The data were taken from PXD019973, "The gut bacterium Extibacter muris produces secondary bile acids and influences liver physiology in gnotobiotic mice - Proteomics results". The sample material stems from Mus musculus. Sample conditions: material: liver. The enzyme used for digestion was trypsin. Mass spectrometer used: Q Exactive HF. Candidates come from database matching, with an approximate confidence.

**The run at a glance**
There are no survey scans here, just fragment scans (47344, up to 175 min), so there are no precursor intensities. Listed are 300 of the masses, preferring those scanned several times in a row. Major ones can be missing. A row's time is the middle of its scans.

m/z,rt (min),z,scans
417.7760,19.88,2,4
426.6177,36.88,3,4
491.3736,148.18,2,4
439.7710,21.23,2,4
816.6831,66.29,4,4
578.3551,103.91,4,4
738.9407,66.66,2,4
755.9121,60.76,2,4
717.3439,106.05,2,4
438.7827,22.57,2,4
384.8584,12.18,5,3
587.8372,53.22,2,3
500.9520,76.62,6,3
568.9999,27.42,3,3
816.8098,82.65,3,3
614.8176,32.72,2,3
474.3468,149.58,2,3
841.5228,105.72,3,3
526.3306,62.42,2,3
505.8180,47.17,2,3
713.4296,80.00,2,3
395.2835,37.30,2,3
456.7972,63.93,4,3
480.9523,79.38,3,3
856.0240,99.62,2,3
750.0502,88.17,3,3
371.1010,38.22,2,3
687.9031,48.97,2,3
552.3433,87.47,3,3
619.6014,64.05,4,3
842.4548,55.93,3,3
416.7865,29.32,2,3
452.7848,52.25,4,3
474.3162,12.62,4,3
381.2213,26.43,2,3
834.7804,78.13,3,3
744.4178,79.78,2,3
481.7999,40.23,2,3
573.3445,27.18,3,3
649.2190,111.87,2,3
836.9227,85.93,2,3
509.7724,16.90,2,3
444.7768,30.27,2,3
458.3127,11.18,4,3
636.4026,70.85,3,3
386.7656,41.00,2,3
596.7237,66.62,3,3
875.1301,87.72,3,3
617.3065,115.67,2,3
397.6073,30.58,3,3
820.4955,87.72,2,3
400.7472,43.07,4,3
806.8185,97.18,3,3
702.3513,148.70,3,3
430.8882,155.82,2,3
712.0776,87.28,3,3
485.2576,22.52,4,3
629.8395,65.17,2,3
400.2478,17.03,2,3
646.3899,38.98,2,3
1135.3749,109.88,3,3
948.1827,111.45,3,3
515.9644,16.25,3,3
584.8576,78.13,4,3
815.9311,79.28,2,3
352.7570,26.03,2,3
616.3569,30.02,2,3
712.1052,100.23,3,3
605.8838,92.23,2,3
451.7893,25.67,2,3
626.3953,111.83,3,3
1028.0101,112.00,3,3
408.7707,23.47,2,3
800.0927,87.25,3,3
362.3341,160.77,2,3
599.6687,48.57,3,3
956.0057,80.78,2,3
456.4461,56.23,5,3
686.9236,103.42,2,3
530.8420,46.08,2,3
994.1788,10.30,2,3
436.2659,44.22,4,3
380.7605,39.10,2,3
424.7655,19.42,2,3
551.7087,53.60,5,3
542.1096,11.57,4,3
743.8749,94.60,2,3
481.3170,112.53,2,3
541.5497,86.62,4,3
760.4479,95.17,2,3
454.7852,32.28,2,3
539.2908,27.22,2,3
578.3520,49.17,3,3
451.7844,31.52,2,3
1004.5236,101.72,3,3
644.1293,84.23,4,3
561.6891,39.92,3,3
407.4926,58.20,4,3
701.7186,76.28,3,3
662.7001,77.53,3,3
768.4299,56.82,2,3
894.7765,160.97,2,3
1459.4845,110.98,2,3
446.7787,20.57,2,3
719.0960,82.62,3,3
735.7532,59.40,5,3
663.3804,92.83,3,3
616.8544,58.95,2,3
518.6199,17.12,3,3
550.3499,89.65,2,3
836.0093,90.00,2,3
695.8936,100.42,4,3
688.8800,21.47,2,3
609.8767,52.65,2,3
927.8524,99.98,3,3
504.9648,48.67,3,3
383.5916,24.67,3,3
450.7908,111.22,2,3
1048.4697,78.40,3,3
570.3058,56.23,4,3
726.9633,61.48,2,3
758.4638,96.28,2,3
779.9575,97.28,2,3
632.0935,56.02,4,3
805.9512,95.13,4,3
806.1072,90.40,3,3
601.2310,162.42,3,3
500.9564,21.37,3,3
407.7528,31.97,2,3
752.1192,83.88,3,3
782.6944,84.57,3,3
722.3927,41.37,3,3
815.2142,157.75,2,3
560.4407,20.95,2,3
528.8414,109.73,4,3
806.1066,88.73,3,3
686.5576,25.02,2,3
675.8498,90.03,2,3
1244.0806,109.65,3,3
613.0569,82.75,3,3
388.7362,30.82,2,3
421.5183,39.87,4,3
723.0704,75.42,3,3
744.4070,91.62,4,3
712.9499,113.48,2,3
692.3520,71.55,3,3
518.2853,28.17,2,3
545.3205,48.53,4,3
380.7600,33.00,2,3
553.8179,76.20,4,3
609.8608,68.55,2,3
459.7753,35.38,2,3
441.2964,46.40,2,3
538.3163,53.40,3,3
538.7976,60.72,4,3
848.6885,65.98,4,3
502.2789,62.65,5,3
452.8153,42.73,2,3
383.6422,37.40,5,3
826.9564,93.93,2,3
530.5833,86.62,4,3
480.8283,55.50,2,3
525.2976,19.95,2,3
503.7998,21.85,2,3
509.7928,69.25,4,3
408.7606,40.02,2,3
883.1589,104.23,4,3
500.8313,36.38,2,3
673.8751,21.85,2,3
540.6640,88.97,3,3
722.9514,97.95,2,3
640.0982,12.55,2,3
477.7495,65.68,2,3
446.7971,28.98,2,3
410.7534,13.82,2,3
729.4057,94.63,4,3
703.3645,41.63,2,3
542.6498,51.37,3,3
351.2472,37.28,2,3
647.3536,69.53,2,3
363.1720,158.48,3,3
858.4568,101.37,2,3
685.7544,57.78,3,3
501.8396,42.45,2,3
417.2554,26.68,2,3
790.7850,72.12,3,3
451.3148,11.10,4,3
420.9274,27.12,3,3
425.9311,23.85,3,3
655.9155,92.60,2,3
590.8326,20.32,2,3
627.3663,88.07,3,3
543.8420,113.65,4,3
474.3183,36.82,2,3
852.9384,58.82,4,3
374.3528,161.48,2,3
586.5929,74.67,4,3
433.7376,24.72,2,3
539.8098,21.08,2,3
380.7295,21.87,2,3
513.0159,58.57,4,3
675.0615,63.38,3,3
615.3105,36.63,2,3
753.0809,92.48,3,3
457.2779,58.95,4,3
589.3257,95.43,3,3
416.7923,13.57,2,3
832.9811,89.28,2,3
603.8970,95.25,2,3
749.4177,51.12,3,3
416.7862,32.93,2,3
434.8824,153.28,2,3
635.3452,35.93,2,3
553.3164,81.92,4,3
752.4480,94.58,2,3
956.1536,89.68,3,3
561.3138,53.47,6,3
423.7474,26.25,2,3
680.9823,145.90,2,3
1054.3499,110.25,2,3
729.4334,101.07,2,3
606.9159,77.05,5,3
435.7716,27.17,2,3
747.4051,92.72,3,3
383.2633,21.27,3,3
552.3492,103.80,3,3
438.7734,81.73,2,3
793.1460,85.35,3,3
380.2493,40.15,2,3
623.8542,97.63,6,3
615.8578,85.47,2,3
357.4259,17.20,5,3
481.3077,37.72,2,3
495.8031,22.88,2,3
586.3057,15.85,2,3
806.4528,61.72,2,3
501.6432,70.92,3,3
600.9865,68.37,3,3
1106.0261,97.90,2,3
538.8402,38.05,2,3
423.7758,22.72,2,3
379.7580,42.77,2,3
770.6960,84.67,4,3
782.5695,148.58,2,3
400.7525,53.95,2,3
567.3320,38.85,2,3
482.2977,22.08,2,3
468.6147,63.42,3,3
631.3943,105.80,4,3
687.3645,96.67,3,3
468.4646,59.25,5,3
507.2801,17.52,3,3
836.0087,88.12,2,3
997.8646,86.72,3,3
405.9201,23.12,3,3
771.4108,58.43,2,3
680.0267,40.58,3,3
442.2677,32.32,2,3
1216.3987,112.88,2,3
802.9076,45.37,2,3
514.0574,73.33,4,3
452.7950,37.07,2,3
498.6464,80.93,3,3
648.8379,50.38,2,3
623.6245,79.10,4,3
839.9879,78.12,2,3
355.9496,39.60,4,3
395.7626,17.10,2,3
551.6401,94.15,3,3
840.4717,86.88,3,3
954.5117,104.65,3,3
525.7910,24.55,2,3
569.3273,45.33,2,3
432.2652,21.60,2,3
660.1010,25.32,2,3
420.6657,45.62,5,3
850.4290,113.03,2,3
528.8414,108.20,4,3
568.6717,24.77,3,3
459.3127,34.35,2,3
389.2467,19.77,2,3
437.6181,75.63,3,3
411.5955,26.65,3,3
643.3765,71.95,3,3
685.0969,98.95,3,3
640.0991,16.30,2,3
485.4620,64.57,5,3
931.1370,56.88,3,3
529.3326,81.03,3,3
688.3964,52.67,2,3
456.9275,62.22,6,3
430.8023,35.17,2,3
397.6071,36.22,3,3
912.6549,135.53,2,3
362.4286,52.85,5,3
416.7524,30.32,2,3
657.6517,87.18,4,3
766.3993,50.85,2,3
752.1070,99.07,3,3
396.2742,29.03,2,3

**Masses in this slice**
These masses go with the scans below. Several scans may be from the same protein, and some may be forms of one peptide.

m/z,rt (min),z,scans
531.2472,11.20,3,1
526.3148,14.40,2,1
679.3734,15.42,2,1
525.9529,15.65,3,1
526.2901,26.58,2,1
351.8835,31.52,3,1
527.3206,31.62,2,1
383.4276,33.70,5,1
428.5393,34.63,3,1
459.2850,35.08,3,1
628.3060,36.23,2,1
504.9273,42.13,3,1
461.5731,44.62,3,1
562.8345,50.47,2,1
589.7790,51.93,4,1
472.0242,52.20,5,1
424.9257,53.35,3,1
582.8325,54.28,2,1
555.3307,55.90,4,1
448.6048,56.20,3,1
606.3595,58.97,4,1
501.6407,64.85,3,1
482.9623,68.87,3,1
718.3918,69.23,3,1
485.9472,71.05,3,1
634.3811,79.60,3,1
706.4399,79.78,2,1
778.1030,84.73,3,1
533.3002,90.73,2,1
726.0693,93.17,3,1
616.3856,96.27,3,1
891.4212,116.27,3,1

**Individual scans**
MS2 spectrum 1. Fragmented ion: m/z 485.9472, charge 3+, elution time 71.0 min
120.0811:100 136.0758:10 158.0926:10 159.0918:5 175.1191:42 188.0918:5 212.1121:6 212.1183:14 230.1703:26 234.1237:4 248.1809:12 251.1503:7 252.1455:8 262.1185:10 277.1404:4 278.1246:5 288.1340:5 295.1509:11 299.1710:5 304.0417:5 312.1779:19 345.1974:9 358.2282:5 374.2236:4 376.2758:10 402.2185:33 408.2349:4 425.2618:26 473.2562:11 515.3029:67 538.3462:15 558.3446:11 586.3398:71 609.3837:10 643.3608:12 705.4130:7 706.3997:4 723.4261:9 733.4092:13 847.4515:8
Ions assigned: y1 = 175.1191, y2 = 312.1779, y3 = 425.2618, y4 = 538.3462, y5 = 609.3837, y6 = 723.4261, b1 = 345.1974, b2 = 402.2185, b3 = 515.3029, b4 = 586.3398, b5 = 733.4092, b6 = 847.4515, y1-17 = 158.0926, y2-17 = 295.1509, y3-17 = 408.2349, y6-17 = 706.3997, a2 = 374.2236, a4 = 558.3446, a5 = 705.4130, internal-FN-28 = 234.1237, internal-IH = 251.1503, internal-FN = 262.1185, internal-NAL = 299.1710, Imm-F = 120.0811, whole tag = 230.1703
ID: (+229.16)-DGLAFNALIHR
Match confidence: 99%
Source protein: Alpha-actinin-4 (Actn4, P57780)

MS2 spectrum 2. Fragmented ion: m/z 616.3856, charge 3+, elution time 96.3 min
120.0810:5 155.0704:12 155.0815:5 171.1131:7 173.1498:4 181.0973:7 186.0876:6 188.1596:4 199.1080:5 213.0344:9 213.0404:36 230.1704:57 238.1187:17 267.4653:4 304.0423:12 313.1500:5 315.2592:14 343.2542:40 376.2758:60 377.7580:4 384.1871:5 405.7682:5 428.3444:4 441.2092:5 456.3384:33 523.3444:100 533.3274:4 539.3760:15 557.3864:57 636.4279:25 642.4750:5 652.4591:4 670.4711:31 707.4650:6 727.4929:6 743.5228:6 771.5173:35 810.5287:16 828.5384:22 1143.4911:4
Ions assigned: y1 = 376.2758, y2 = 523.3444, y3 = 636.4279, y4 = 707.4650, b1 = 343.2542, b2 = 456.3384, b3 = 557.3864, b4 = 670.4711, b5 = 771.5173, b6 = 828.5384, b3-18 = 539.3760, b4-18 = 652.4591, b6-18 = 810.5287, a1 = 315.2592, a2 = 428.3444, a4 = 642.4750, a5 = 743.5228, internal-GP = 155.0815, internal-PT-28 = 171.1131, internal-PT-18 = 181.0973, internal-NA = 186.0876, internal-PT = 199.1080, internal-PTN = 313.1500, internal-PTNA = 384.1871, Imm-F = 120.0810, whole tag = 230.1704
ID: (+229.16)-IITLTGPTNAIFK(+229.16)
Match confidence: 99%
Source protein: Poly(rC)-binding protein 1 (Pcbp1, P60335)

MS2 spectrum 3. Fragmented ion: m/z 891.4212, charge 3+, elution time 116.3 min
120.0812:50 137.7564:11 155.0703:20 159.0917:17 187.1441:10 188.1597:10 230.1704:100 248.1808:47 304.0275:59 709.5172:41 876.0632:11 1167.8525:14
Ions assigned: nothing assigned
ID: unknown

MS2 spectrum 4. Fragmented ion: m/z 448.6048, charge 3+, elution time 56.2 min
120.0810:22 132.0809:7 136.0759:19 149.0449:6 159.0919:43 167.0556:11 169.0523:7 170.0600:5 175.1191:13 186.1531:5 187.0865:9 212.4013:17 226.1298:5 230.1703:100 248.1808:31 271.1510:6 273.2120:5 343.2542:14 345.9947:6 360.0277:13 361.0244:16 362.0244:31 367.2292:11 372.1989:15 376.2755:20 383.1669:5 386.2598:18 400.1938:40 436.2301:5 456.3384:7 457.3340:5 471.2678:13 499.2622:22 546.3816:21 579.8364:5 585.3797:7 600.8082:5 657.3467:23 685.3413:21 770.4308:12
Ions assigned: y3 = 546.3816, b2 = 271.1510, b3 = 400.1938, b4 = 499.2622, b5 = 685.3413, b3-17 = 383.1669, a3 = 372.1989, a4 = 471.2678, a5 = 657.3467, Imm-W = 159.0919, whole tag = 230.1703
ID: RNEVWLVK(+229.16)A
Match confidence: 99%
Source protein: Heme-binding protein 1 (Hebp1, Q9R257)

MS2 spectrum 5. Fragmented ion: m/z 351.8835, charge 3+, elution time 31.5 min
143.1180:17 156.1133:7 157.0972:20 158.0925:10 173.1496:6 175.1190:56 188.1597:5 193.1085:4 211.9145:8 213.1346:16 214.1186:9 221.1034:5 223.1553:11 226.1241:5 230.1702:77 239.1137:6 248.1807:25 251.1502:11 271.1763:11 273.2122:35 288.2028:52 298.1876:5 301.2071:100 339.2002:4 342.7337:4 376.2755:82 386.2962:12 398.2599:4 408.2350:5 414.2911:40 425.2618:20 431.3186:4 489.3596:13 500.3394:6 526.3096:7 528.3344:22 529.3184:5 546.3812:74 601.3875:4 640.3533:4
Ions assigned: y1 = 175.1190, y2 = 288.2028, y3 = 425.2618, y3^2+ = 213.1346, y4 = 526.3096, y5 = 640.3533, b1 = 301.2071, b2 = 414.2911, b3 = 528.3344, y1-17 = 158.0925, y2-17 = 271.1763, y3-17 = 408.2350, a1 = 273.2122, a2 = 386.2962, a3 = 500.3394, internal-TH-18 = 221.1034, internal-HL-28 = 223.1553, internal-TH = 239.1137, internal-HL = 251.1502, whole tag = 230.1702
ID: (+229.16)-ALNTHLR
Match confidence: 99%
Source protein: Probable D-lactate dehydrogenase, mitochondrial (Ldhd, Q7TNG8)

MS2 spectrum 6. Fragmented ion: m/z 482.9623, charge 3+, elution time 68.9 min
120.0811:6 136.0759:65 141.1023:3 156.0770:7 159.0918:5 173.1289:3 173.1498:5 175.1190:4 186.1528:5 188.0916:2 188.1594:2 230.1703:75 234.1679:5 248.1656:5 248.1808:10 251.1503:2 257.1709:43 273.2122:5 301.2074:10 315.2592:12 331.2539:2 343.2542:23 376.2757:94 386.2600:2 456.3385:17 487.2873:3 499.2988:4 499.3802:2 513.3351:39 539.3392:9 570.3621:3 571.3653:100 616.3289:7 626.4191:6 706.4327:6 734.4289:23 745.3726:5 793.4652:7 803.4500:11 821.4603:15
Ions assigned: y1 = 376.2757, y2 = 513.3351, y2^2+ = 257.1709, y3 = 626.4191, b1 = 343.2542, b2 = 456.3385, b3 = 571.3653, b4 = 734.4289, b5 = 821.4603, b5-18 = 803.4500, a1 = 315.2592, a4 = 706.4327, a5 = 793.4652, internal-LH = 251.1503, Imm-Y = 136.0759, whole tag = 230.1703
ID: (+229.16)-LLDYSLHK(+229.16)
Match confidence: 99%
Source protein: Protein canopy homolog 3 (Cnpy3, Q9DAU1)

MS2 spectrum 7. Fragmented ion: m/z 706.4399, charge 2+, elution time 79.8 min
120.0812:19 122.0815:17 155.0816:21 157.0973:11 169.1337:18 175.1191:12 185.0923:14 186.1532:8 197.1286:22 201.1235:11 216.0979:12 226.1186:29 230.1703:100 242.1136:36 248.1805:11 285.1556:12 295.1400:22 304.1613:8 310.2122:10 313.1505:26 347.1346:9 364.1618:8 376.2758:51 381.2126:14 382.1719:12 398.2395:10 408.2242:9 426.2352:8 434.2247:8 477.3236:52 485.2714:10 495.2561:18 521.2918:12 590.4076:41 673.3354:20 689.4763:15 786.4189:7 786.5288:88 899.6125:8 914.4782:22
Ions assigned: y1 = 376.2758, y2 = 477.3236, y3 = 590.4076, y4 = 689.4763, y5 = 786.5288, y6 = 899.6125, b2 = 185.0923, b3 = 242.1136, b4 = 313.1505, b4-18 = 295.1400, b5-18 = 382.1719, b6-18 = 495.2561, a2 = 157.0973, a4 = 285.1556, internal-PG = 155.0816, internal-PV-28 = 169.1337, internal-PV = 197.1286, internal-SL = 201.1235, internal-GAS = 216.0979, internal-PGA = 226.1186, internal-LPV = 310.2122, internal-PGASL = 426.2352, whole tag = 230.1703
ID: SPGASLLPVLTK(+229.16)
Match confidence: 99%
Source protein: Triokinase/FMN cyclase (Tkfc, Q8VC30)

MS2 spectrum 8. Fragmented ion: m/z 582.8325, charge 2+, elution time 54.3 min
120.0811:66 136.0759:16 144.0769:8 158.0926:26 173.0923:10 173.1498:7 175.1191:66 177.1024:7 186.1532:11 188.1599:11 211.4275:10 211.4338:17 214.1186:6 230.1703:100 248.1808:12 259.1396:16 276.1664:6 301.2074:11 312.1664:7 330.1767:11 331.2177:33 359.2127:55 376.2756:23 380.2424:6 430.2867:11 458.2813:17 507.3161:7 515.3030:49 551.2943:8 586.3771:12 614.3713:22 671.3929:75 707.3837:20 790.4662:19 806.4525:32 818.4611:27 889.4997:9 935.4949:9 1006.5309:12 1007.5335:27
Ions assigned: y1 = 175.1191, y2 = 276.1664, y5 = 551.2943, y7 = 707.3837, y8 = 806.4525, b1 = 359.2127, b2 = 458.2813, b3 = 515.3030, b4 = 614.3713, b5 = 671.3929, b6 = 818.4611, b7 = 889.4997, y1-17 = 158.0926, y2-17 = 259.1396, y3-17 = 330.1767, a1 = 331.2177, a2 = 430.2867, a4 = 586.3771, a6 = 790.4662, internal-AT = 173.0923, internal-GVG = 214.1186, Imm-F = 120.0811, whole tag = 230.1703
ID: (+229.16)-EVGVGFATR
Match confidence: 99%
Source protein: Fatty acid-binding protein, adipocyte (Fabp4, P04117)

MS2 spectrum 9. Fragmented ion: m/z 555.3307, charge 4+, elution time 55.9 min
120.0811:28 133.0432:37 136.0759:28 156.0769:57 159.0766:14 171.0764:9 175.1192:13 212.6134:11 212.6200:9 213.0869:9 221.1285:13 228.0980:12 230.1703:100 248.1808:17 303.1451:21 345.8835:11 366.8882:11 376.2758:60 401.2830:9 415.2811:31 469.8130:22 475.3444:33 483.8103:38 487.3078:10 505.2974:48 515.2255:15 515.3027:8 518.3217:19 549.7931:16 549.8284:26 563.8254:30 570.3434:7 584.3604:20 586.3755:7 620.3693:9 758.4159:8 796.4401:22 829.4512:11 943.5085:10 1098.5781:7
Ions assigned: y1 = 376.2758, y2 = 475.3444, b3^2+ = 415.2811, b4^2+ = 483.8103, b5^2+ = 563.8254, b6^2+ = 620.3693, y3-17 = 586.3755, Imm-C(cam) = 133.0432, Imm-Y = 136.0759, whole tag = 230.1703
ID: (+229.16)-LK(+229.16)EHC(+57.02)IVNYQVK(+229.16)
Match confidence: 99%
Source protein: Carboxymethylenebutenolidase homolog (Cmbl, Q8R1G2)

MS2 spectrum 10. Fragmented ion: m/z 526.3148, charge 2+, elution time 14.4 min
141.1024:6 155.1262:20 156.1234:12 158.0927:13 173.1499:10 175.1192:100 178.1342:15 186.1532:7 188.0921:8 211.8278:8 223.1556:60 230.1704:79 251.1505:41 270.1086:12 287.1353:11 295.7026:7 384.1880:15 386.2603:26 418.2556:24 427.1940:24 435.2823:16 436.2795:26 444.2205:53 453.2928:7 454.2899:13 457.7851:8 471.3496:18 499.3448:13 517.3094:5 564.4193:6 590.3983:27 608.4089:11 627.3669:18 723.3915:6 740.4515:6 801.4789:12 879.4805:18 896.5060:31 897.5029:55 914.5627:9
Ions assigned: y1 = 175.1192, y4 = 444.2205, y5 = 801.4789, y6 = 914.5627, y6^2+ = 457.7851, b2 = 251.1505, b3 = 608.4089, y1-17 = 158.0927, y4-17 = 427.1940, b3-18 = 590.3983, a2 = 223.1556, precursor-18^2+ = 517.3094, internal-PGD = 270.1086, internal-LK(+229.16) = 471.3496, internal-K(+229.16)PGD = 627.3669, whole tag = 230.1704
ID: HLK(+229.16)PGDR
Match confidence: 95%
Source protein: Sorbitol dehydrogenase (Sord, Q64442)

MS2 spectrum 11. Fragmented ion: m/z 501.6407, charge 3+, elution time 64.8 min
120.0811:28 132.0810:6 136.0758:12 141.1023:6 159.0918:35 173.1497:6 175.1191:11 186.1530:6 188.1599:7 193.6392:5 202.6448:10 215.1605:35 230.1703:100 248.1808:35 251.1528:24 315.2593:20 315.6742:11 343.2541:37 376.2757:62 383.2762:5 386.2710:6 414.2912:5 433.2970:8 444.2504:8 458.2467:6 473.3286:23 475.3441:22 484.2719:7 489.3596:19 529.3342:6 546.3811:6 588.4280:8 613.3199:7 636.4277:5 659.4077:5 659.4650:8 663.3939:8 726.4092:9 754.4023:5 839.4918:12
Ions assigned: y1 = 376.2757, y2 = 475.3441, y3 = 588.4280, b1 = 386.2710, b1^2+ = 193.6392, b2^2+ = 251.1528, b3^2+ = 315.6742, b5^2+ = 458.2467, b2-17 = 484.2719, b3-17 = 613.3199, Imm-W = 159.0918, whole tag = 230.1703
ID: (+229.16)-RN(+0.98)EVWLVK(+229.16)
Match confidence: 99%
Source protein: Heme-binding protein 1 (Hebp1, Q9R257)

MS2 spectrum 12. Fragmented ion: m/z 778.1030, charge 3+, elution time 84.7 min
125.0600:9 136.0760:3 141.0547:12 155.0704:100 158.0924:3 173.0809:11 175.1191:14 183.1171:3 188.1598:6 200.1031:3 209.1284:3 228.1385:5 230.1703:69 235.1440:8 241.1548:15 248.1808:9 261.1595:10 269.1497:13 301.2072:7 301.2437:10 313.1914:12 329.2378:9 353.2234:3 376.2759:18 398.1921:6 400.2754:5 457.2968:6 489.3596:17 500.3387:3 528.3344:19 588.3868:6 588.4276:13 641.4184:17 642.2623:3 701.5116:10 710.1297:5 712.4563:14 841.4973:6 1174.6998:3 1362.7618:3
Ions assigned: y1 = 175.1191, y8 = 1174.6998, y10 = 1362.7618, b1 = 329.2378, b2 = 400.2754, b3 = 457.2968, b4 = 528.3344, b5 = 641.4184, b6 = 712.4563, b7 = 841.4973, y1-17 = 158.0924, a1 = 301.2437, a4 = 500.3387, internal-AGA = 200.1031, whole tag = 230.1703
ID: (+229.16)-VAGALAEEGMGLEEITK(+229.16)R
Match confidence: 99%
Source protein: Triokinase/FMN cyclase (Tkfc, Q8VC30)

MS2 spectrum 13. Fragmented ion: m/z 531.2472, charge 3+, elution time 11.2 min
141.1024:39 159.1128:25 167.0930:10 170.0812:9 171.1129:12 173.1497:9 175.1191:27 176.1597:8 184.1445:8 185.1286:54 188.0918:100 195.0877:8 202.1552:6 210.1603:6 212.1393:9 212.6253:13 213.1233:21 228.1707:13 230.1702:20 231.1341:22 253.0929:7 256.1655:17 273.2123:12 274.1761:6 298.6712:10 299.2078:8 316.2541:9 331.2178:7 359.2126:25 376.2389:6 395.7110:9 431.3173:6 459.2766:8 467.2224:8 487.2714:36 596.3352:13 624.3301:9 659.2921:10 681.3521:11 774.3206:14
Ions assigned: y1 = 175.1191, y5 = 659.2921, y6 = 774.3206, b1 = 359.2126, b2 = 487.2714, b3 = 624.3301, b4 = 681.3521, b6^2+ = 467.2224, a1 = 331.2178, a2 = 459.2766, a3 = 596.3352, whole tag = 230.1702
ID: (+229.16)-EQHGHDESMHR
Match confidence: 99%
Source protein: Probable D-lactate dehydrogenase, mitochondrial (Ldhd, Q7TNG8)

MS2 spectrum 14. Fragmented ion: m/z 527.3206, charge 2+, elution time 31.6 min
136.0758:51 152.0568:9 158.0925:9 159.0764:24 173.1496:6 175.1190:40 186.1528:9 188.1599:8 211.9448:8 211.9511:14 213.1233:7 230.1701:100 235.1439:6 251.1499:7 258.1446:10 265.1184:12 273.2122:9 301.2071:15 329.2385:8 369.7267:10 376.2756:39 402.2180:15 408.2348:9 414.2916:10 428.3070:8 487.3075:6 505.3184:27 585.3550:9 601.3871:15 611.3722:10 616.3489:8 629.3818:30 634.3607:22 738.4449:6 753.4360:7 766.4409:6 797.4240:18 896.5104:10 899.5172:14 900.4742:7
The same neutral mass as scan 5, at another charge and at about the same time. The peaks in common include scan 5's b1, b2 and y1.
Ions assigned: y1 = 175.1190, y6 = 753.4360, b1 = 301.2071, b2 = 414.2916, b4 = 629.3818, b5 = 766.4409, y1-17 = 158.0925, y3-17 = 408.2348, b4-18 = 611.3722, a1 = 273.2122, a4 = 601.3871, a5 = 738.4449, whole tag = 230.1701
ID: (+229.16)-ALNTHLR
Match confidence: 98%
Source protein: Probable D-lactate dehydrogenase, mitochondrial (Ldhd, Q7TNG8)

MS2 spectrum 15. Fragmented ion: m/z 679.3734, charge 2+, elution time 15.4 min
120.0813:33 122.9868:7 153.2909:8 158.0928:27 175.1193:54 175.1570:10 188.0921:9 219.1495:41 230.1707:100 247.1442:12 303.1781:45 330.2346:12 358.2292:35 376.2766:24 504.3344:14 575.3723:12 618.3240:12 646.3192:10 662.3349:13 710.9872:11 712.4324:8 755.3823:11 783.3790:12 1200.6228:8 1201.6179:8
Ions assigned: y1 = 376.2766, y2 = 504.3344, y3 = 575.3723, y4 = 712.4324, b1 = 358.2292, b3 = 646.3192, b4 = 783.3790, a1 = 330.2346, a3 = 618.3240, a4 = 755.3823, whole tag = 230.1707
ID: (+229.16)-QQC(+57.02)HAQK(+229.16)
Match confidence: 99%
Source protein: Carboxymethylenebutenolidase homolog (Cmbl, Q8R1G2)

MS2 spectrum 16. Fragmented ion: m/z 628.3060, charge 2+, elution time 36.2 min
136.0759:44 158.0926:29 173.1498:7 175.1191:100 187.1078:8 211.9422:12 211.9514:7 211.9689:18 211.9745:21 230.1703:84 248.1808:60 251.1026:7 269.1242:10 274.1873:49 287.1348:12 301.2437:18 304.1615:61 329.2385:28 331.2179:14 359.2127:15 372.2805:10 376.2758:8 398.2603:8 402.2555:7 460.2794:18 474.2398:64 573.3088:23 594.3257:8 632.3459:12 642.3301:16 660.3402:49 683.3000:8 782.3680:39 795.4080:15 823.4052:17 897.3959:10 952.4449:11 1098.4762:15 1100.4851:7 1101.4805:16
Ions assigned: y1 = 175.1191, y2 = 304.1615, y5 = 683.3000, y6 = 782.3680, y7 = 897.3959, b1 = 359.2127, b2 = 474.2398, b3 = 573.3088, b4 = 660.3402, b5 = 823.4052, b6 = 952.4449, y1-17 = 158.0926, y2-17 = 287.1348, b4-18 = 642.3301, a1 = 331.2179, a4 = 632.3459, a5 = 795.4080, internal-VS = 187.1078, internal-SY = 251.1026, Imm-Y = 136.0759, whole tag = 230.1703
ID: (+229.16)-EDVSYEER
Match confidence: 99%
Source protein: Heme-binding protein 1 (Hebp1, Q9R257)

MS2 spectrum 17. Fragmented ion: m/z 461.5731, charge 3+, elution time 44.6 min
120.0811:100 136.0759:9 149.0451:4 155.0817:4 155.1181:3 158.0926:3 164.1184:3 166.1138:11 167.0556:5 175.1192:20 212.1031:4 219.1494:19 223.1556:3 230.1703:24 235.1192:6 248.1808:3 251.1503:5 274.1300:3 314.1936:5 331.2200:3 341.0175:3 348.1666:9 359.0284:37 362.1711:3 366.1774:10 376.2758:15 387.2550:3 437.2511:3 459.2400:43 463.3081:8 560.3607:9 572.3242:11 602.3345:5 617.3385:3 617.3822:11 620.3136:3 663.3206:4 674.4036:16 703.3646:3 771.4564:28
Ions assigned: y1 = 175.1192, y2 = 331.2200, y2^2+ = 166.1138, y9^3+ = 366.1774, b3 = 459.2400, b4 = 572.3242, b5 = 703.3646, y1-17 = 158.0926, y2-17 = 314.1936, y5-17 = 663.3206, Imm-Y = 136.0759, whole tag = 230.1703
ID: (+229.16)-GGDLMAYDRR
Match confidence: 99%
Source protein: Heterogeneous nuclear ribonucleoprotein K (Hnrnpk, P61979)

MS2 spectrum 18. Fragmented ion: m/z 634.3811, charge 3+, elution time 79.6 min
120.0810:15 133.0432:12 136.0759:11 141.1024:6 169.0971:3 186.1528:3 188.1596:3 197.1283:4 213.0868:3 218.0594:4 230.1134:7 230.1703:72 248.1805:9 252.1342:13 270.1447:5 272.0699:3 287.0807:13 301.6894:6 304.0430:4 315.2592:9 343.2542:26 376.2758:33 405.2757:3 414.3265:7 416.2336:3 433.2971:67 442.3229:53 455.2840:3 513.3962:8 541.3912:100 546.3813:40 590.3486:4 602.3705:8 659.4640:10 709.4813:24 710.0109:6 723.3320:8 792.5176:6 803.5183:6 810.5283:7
Ions assigned: y1 = 376.2758, y2 = 433.2971, y3 = 546.3813, y4 = 659.4640, y6 = 803.5183, b1 = 343.2542, b2 = 442.3229, b3 = 541.3912, b5 = 709.4813, b6 = 810.5283, b6-18 = 792.5176, a1 = 315.2592, a2 = 414.3265, a3 = 513.3962, internal-PA-28 = 141.1024, internal-PA = 169.0971, internal-VP = 197.1283, internal-C(+57.02)G = 218.0594, internal-TQ = 230.1134, internal-PAT-18 = 252.1342, internal-PAT = 270.1447, Imm-C(cam) = 133.0432, whole tag = 230.1703
ID: (+229.16)-LVVPATQC(+57.02)GSLIGK(+229.16)
Match confidence: 99%
Source protein: Poly(rC)-binding protein 1 (Pcbp1, P60335)

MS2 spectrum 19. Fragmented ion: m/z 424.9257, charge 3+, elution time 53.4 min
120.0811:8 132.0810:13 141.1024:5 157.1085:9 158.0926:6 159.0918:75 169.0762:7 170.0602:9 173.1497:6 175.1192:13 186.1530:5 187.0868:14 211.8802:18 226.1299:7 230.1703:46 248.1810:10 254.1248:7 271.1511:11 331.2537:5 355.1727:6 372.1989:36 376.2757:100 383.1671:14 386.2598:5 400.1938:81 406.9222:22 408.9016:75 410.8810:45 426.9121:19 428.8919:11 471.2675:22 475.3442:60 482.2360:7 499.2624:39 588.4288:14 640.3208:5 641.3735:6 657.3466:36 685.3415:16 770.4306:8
Relative to scan 4, the neutral mass is about 71.04 Da lighter. The peaks in common include scan 4's b2, b3, b4 and b5. Moved by the same mass: that scan's y3 to 475.3442 (y2 here).
Ions assigned: y1 = 376.2757, y2 = 475.3442, y3 = 588.4288, b2 = 271.1511, b3 = 400.1938, b4 = 499.2624, b5 = 685.3415, b2-17 = 254.1248, b3-17 = 383.1671, b4-17 = 482.2360, a3 = 372.1989, a4 = 471.2675, a5 = 657.3466, Imm-W = 159.0918, whole tag = 230.1703
ID: RNEVWLVK(+229.16)
Match confidence: 99%
Source protein: Heme-binding protein 1 (Hebp1, Q9R257)

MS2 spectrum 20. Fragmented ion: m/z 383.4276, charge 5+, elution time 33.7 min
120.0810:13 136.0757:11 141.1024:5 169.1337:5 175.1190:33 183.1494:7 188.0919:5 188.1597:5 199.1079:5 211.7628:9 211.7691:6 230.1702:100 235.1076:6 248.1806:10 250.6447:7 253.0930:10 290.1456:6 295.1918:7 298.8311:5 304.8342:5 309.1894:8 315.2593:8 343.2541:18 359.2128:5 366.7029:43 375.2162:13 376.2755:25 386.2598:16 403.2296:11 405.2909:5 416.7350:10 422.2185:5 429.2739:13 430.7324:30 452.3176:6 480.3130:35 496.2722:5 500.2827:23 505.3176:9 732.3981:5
Ions assigned: y1 = 175.1190, y2 = 290.1456, y3 = 403.2296, y4 = 500.2827, y4^2+ = 250.6447, y5^2+ = 429.2739, b1 = 343.2541, b2 = 480.3130, b3^2+ = 309.1894, b4 = 732.3981, b4^2+ = 366.7029, b5^2+ = 430.7324, b5-17^2+ = 422.2185, a1 = 315.2593, a2 = 452.3176, internal-HD = 253.0930, whole tag = 230.1702
ID: (+229.16)-IHHDQPVK(+229.16)PLDR
Match confidence: 99%
Source protein: UDP-glucuronosyltransferase 2A3 (Ugt2a3, Q8BWQ1) (or a close relative)

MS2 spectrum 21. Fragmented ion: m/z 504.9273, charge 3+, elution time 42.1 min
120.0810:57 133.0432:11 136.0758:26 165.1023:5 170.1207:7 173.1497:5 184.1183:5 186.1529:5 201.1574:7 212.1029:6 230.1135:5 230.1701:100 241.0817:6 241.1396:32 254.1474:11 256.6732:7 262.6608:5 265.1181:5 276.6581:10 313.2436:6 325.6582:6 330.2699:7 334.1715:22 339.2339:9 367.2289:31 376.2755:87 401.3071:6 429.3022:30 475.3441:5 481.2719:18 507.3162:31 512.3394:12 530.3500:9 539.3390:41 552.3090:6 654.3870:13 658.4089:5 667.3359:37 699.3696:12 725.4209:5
Ions assigned: y1 = 376.2755, y2 = 539.3390, y3 = 699.3696, b1 = 367.2289, b1^2+ = 184.1183, b2 = 481.2719, b2^2+ = 241.1396, b3 = 552.3090, b3^2+ = 276.6581, b4 = 667.3359, b4^2+ = 334.1715, b4-17^2+ = 325.6582, a1 = 339.2339, Imm-F = 120.0810, Imm-C(cam) = 133.0432, Imm-Y = 136.0758, whole tag = 230.1701
ID: (+229.16)-HNADFC(+57.02)YK(+229.16)
Match confidence: 99%
Source protein: Sorbitol dehydrogenase (Sord, Q64442)

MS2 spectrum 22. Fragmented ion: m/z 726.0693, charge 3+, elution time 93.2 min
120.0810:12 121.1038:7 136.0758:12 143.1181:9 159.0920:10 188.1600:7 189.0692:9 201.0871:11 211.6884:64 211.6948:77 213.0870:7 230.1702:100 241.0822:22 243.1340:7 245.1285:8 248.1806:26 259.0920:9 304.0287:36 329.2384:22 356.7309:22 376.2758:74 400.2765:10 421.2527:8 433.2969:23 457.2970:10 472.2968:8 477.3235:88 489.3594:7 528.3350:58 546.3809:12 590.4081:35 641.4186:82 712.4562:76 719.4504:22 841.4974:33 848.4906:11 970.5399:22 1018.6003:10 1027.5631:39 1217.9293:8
Against scan 12, this peptide measures about 156.10 Da lighter. The peaks in common include that scan's b1, b2, b3, b4, b5, b6 and b7. Shifted by that mass: that scan's y8 to 1018.6003 (y7 here).
Ions assigned: y1 = 376.2758, y2 = 477.3235, y3 = 590.4081, y4 = 719.4504, y5 = 848.4906, y7 = 1018.6003, b1 = 329.2384, b2 = 400.2765, b3 = 457.2970, b4 = 528.3350, b5 = 641.4186, b6 = 712.4562, b7 = 841.4974, b8 = 970.5399, b9 = 1027.5631, internal-GM = 189.0692, internal-AE = 201.0871, internal-EE-18 = 241.0822, internal-LE = 243.1340, internal-EE = 259.0920, whole tag = 230.1702
ID: (+229.16)-VAGALAEEGMGLEEITK(+229.16)
Match confidence: 99%
Source protein: Triokinase/FMN cyclase (Tkfc, Q8VC30)

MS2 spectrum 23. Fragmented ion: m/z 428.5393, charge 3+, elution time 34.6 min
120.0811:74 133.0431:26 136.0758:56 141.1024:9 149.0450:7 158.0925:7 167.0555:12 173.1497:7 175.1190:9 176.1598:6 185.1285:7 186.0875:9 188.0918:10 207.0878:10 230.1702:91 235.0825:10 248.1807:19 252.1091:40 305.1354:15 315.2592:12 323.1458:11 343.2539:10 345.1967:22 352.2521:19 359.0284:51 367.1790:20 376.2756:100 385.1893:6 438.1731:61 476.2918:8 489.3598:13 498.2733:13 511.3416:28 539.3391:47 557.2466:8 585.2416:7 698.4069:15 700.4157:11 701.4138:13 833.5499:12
Against scan 21, this peptide measures about 229.16 Da lighter. Shared peaks include that scan's y1 and y2. Shifted by that mass: that scan's b2 to 252.1091, b3 to 323.1458, b4 to 438.1731.
Ions assigned: y1 = 376.2756, y2 = 539.3391, b2 = 252.1091, b3 = 323.1458, b4 = 438.1731, b5 = 585.2416, b2-17 = 235.0825, b3-18 = 305.1354, a5 = 557.2466, internal-NA-28 = 158.0925, internal-NA = 186.0875, Imm-F = 120.0811, Imm-C(cam) = 133.0431, Imm-Y = 136.0758, whole tag = 230.1702
ID: HNADFC(+57.02)YK(+229.16)
Match confidence: 99%
Source protein: Sorbitol dehydrogenase (Sord, Q64442)

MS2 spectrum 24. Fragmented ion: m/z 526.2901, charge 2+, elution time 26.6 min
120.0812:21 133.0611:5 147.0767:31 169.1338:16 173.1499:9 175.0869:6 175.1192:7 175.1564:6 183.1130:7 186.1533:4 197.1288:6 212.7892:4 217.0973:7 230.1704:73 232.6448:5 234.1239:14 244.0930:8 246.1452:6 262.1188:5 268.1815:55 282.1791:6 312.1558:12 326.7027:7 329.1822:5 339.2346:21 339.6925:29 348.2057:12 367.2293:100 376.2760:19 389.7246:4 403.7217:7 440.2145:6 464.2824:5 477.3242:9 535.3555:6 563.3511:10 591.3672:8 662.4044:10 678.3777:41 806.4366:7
Ions assigned: y1 = 147.0767, y2 = 246.1452, b1 = 367.2293, b2 = 464.2824, b3 = 563.3511, b4 = 678.3777, b4^2+ = 339.6925, b5 = 806.4366, b5^2+ = 403.7217, a1 = 339.2346, a3 = 535.3555, internal-PV-28 = 169.1338, internal-PV = 197.1288, internal-DQ = 244.0930, internal-PVD = 312.1558, internal-PVDQ = 440.2145, whole tag = 230.1704
ID: (+229.16)-HPVDQVQ
Match confidence: 98%
Source protein: Haptoglobin (Hp, Q61646)

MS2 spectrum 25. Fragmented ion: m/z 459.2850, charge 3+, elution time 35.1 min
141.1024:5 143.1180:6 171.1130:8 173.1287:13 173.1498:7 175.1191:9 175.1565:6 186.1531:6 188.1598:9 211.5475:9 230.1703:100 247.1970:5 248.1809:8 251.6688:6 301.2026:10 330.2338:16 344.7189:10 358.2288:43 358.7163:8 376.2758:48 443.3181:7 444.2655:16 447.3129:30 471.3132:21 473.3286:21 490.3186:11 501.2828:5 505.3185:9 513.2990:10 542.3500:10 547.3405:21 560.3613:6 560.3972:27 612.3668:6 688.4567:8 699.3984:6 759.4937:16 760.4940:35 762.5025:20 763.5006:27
Ions assigned: y1 = 376.2758, y2 = 490.3186, y3 = 547.3405, b5^2+ = 358.7163, b3-17 = 513.2990, b4-17 = 612.3668, b5-17 = 699.3984, whole tag = 230.1703
ID: (+229.16)-RGSVSLGNK(+229.16)
Match confidence: 99%
Source protein: Sorbitol dehydrogenase (Sord, Q64442)

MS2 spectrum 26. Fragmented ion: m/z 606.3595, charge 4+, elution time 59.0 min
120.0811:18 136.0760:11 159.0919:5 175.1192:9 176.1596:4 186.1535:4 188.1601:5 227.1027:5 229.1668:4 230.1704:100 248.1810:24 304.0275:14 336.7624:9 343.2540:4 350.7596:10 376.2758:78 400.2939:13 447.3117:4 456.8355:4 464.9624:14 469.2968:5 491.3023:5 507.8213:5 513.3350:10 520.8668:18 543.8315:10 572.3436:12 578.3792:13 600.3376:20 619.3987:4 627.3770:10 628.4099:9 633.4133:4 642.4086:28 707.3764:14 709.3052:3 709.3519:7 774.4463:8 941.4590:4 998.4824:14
Ions assigned: y1 = 376.2758, y2 = 513.3350, y3 = 627.3770, y4 = 774.4463, b2^2+ = 350.7596, b3^2+ = 400.2939, b4^2+ = 456.8355, b5^2+ = 520.8668, b6^2+ = 578.3792, b8^2+ = 642.4086, Imm-F = 120.0811, whole tag = 230.1704
ID: (+229.16)-K(+229.16)LVLQN(+0.98)GAHEVFNHK(+229.16)
Match confidence: 98%
Source protein: Quinone oxidoreductase (Cryz, P47199)

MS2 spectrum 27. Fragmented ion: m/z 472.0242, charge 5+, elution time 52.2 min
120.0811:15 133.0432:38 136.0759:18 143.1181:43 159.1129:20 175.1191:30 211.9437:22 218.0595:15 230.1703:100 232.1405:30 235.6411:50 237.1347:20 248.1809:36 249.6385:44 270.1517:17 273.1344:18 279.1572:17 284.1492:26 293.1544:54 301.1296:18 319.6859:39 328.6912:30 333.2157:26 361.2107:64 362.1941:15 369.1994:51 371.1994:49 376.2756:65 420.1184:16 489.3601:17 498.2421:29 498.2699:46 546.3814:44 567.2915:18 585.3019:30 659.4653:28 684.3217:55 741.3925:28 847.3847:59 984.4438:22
Ions assigned: y1 = 175.1191, y2 = 232.1405, y3 = 369.1994, y4 = 498.2421, y5 = 684.3217, y6 = 847.3847, y7 = 984.4438, b1 = 361.2107, b2 = 498.2699, b2^2+ = 249.6385, b3 = 585.3019, b3^2+ = 293.1544, b5 = 741.3925, b5^2+ = 371.1994, b3-18 = 567.2915, b3-18^2+ = 284.1492, b5-18^2+ = 362.1941, a1 = 333.2157, internal-C(+57.02)G = 218.0595, internal-VH = 237.1347, internal-HY-28 = 273.1344, internal-HY = 301.1296, internal-C(+57.02)GSD = 420.1184, Imm-C(cam) = 133.0432, Imm-Y = 136.0759, whole tag = 230.1703
ID: (+229.16)-MHSVGIC(+57.02)GSDVHYWEHGR
Match confidence: 99%
Source protein: Sorbitol dehydrogenase (Sord, Q64442)

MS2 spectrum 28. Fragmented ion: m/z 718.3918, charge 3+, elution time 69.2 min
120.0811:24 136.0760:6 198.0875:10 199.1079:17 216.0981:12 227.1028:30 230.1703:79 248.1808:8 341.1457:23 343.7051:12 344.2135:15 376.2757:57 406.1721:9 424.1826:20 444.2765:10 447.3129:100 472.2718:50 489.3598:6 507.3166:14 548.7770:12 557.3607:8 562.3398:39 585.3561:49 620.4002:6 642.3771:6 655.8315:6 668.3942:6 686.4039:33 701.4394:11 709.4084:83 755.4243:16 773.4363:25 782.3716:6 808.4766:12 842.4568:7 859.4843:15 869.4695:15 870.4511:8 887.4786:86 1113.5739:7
Ions assigned: y1 = 376.2757, y2 = 507.3166, y3 = 620.4002, b4 = 701.4394, y11-18^2+ = 782.3716, whole tag = 230.1703
ID: K(+229.16)LTELSMQDEELMK(+229.16)
Match confidence: 55%
Lower-ranked matches: (+229.16)-KLTELSMQDEELMK(+229.16) 20%
Positional isomers that this scan does not fully resolve.
Source protein: Mitochondrial import inner membrane translocase subunit Tim10 (Timm10, P62073), if the peptide is right

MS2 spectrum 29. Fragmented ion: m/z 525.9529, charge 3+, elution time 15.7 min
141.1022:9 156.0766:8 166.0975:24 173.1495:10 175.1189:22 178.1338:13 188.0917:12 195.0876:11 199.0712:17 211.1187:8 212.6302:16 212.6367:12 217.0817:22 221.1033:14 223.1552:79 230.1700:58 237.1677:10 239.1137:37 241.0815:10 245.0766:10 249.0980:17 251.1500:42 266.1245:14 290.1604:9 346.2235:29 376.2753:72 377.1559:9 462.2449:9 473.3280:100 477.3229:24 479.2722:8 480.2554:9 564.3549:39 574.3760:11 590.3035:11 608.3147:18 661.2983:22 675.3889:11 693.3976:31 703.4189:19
Ions assigned: y1 = 376.2753, y2 = 473.3280, y2^2+ = 237.1677, y3 = 574.3760, y4 = 703.4189, b2 = 239.1137, b4 = 480.2554, b5 = 608.3147, b2-18 = 221.1033, b4-18 = 462.2449, b5-18 = 590.3035, a2 = 211.1187, whole tag = 230.1700
ID: HTLQQHQETPK(+229.16)
Match confidence: 99%
Source protein: FMR1-interacting protein NUFIP2 (Nufip2, Q5F2E7)

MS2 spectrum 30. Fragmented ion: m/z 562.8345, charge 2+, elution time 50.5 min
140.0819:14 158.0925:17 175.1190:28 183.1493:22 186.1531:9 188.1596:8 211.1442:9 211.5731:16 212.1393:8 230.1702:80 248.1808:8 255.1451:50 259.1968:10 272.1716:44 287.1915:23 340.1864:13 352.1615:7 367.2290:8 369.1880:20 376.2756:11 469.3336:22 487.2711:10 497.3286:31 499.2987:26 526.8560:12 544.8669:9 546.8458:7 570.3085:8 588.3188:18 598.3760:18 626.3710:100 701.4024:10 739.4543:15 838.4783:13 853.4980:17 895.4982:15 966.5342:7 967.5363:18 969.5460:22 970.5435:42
Ions assigned: y1 = 175.1190, y2 = 272.1716, y4 = 499.2987, y7 = 838.4783, b1 = 287.1915, b3 = 497.3286, b4 = 626.3710, b5 = 739.4543, b6 = 853.4980, y1-17 = 158.0925, y2-17 = 255.1451, y3-17 = 369.1880, a1 = 259.1968, a3 = 469.3336, a4 = 598.3760, internal-PI-28 = 183.1493, internal-PI = 211.1442, internal-PIE = 340.1864, whole tag = 230.1702
ID: (+229.16)-GPIEINPR
Match confidence: 99%
Source protein: Quinone oxidoreductase (Cryz, P47199)

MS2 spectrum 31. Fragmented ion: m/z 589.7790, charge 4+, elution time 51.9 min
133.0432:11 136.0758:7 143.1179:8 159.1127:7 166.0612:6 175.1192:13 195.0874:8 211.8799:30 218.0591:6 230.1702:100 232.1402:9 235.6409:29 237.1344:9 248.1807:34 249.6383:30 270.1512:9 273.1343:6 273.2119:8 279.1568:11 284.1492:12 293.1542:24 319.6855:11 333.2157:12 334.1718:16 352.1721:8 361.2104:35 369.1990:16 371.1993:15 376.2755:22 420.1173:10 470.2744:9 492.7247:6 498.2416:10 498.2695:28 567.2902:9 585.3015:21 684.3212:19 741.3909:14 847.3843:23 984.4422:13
Same neutral mass as scan 27, in a different charge state and at about the same time. Recurring here: that scan's b5^2+, y1, y2, y3, y4, y5, y6 and y7.
Ions assigned: y1 = 175.1192, y2 = 232.1402, y3 = 369.1990, y4 = 498.2416, y5 = 684.3212, y6 = 847.3843, y7 = 984.4422, y7^2+ = 492.7247, b1 = 361.2104, b2 = 498.2695, b2^2+ = 249.6383, b3 = 585.3015, b3^2+ = 293.1542, b5 = 741.3909, b5^2+ = 371.1993, y3-17 = 352.1721, b3-18 = 567.2902, b3-18^2+ = 284.1492, a1 = 333.2157, a2 = 470.2744, internal-HG = 195.0874, internal-C(+57.02)G = 218.0591, internal-VH = 237.1344, internal-C(+57.02)GSD = 420.1173, Imm-C(cam) = 133.0432, Imm-Y = 136.0758, whole tag = 230.1702
ID: (+229.16)-MHSVGIC(+57.02)GSDVHYWEHGR
Match confidence: 99%
Source protein: Sorbitol dehydrogenase (Sord, Q64442)

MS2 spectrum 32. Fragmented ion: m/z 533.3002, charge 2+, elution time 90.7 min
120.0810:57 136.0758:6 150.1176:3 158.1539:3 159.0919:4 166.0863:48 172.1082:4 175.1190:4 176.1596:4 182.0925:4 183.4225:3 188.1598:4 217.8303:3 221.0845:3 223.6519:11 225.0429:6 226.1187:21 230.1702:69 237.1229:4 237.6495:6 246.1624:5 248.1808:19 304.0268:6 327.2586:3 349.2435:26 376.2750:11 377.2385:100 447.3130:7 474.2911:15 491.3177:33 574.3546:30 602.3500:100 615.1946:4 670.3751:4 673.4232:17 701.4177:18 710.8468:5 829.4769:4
Ions assigned: y1 = 166.0863, y2 = 237.1229, b1 = 377.2385, b2 = 474.2911, b3 = 602.3500, b4 = 701.4177, b5 = 829.4769, a1 = 349.2435, a3 = 574.3546, a4 = 673.4232, internal-PQ = 226.1187, Imm-F = 120.0810, whole tag = 230.1702
ID: (+229.16)-FPQVQAF
Match confidence: 98%
Source protein: Selenoprotein F (Selenof, Q9ERR7)

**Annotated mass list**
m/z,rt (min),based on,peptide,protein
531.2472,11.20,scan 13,(+229.16)-EQHGHDESMHR,Ldhd
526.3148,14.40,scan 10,HLK(+229.16)PGDR,Sord
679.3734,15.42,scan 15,(+229.16)-QQC(+57.02)HAQK(+229.16),Cmbl
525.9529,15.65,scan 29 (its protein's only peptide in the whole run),HTLQQHQETPK(+229.16),Nufip2 (rests on one peptide)
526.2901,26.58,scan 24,(+229.16)-HPVDQVQ,Hp
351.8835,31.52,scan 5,(+229.16)-ALNTHLR,Ldhd
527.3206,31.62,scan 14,(+229.16)-ALNTHLR,Ldhd
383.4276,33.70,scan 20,(+229.16)-IHHDQPVK(+229.16)PLDR,Ugt2a3 (or a close relative)
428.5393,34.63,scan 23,HNADFC(+57.02)YK(+229.16),Sord
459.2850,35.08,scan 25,(+229.16)-RGSVSLGNK(+229.16),Sord
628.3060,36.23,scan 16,(+229.16)-EDVSYEER,Hebp1
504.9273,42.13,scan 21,(+229.16)-HNADFC(+57.02)YK(+229.16),Sord
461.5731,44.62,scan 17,(+229.16)-GGDLMAYDRR,Hnrnpk
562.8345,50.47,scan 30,(+229.16)-GPIEINPR,Cryz
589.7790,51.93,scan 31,(+229.16)-MHSVGIC(+57.02)GSDVHYWEHGR,Sord
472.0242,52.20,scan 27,(+229.16)-MHSVGIC(+57.02)GSDVHYWEHGR,Sord
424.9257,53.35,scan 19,RNEVWLVK(+229.16),Hebp1
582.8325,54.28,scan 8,(+229.16)-EVGVGFATR,Fabp4
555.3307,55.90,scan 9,(+229.16)-LK(+229.16)EHC(+57.02)IVNYQVK(+229.16),Cmbl
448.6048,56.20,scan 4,RNEVWLVK(+229.16)A,Hebp1
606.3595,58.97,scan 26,(+229.16)-K(+229.16)LVLQN(+0.98)GAHEVFNHK(+229.16),Cryz
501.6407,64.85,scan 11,(+229.16)-RN(+0.98)EVWLVK(+229.16),Hebp1
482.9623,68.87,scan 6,(+229.16)-LLDYSLHK(+229.16),Cnpy3
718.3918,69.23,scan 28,K(+229.16)LTELSMQDEELMK(+229.16) (uncertain),"Timm10, if the peptide is right"
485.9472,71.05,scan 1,(+229.16)-DGLAFNALIHR,Actn4
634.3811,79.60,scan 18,(+229.16)-LVVPATQC(+57.02)GSLIGK(+229.16),Pcbp1
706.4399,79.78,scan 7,SPGASLLPVLTK(+229.16),Tkfc
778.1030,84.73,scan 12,(+229.16)-VAGALAEEGMGLEEITK(+229.16)R,Tkfc
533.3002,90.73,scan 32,(+229.16)-FPQVQAF,Selenof
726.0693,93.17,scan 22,(+229.16)-VAGALAEEGMGLEEITK(+229.16),Tkfc
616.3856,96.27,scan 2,(+229.16)-IITLTGPTNAIFK(+229.16),Pcbp1
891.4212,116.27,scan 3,unassigned,-

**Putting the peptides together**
- Scans 2 and 18: 2 peptides of Poly(rC)-binding protein 1 (Pcbp1, P60335). These scans cover residues 58-70 and 102-115 of its 356 residues.
- Scans 4, 11, 16 and 19: 3 peptides of Heme-binding protein 1 (Hebp1, Q9R257). These scans cover residues 27-34 and 182-190 of its 190 residues.
- Scans 5, 13 and 14: 2 peptides of Probable D-lactate dehydrogenase, mitochondrial (Ldhd, Q7TNG8). These scans cover residues 52-62 and 142-148 of its 484 residues.
- Scans 7, 12 and 22: 3 peptides of Triokinase/FMN cyclase (Tkfc, Q8VC30). These scans cover residues 163-180 and 511-522 of its 578 residues.
- Scans 9 and 15: 2 peptides of Carboxymethylenebutenolidase homolog (Cmbl, Q8R1G2). These scans cover residues 119-125 and 194-205 of its 245 residues.
- Scans 10, 21, 23, 25, 27 and 31: 4 peptides of Sorbitol dehydrogenase (Sord, Q64442). These scans cover residues 39-56, 85-91, 135-142 and 167-175 of its 357 residues.
- Scans 26 and 30: 2 peptides of Quinone oxidoreductase (Cryz, P47199). These scans cover residues 187-201 and 252-259 of its 331 residues.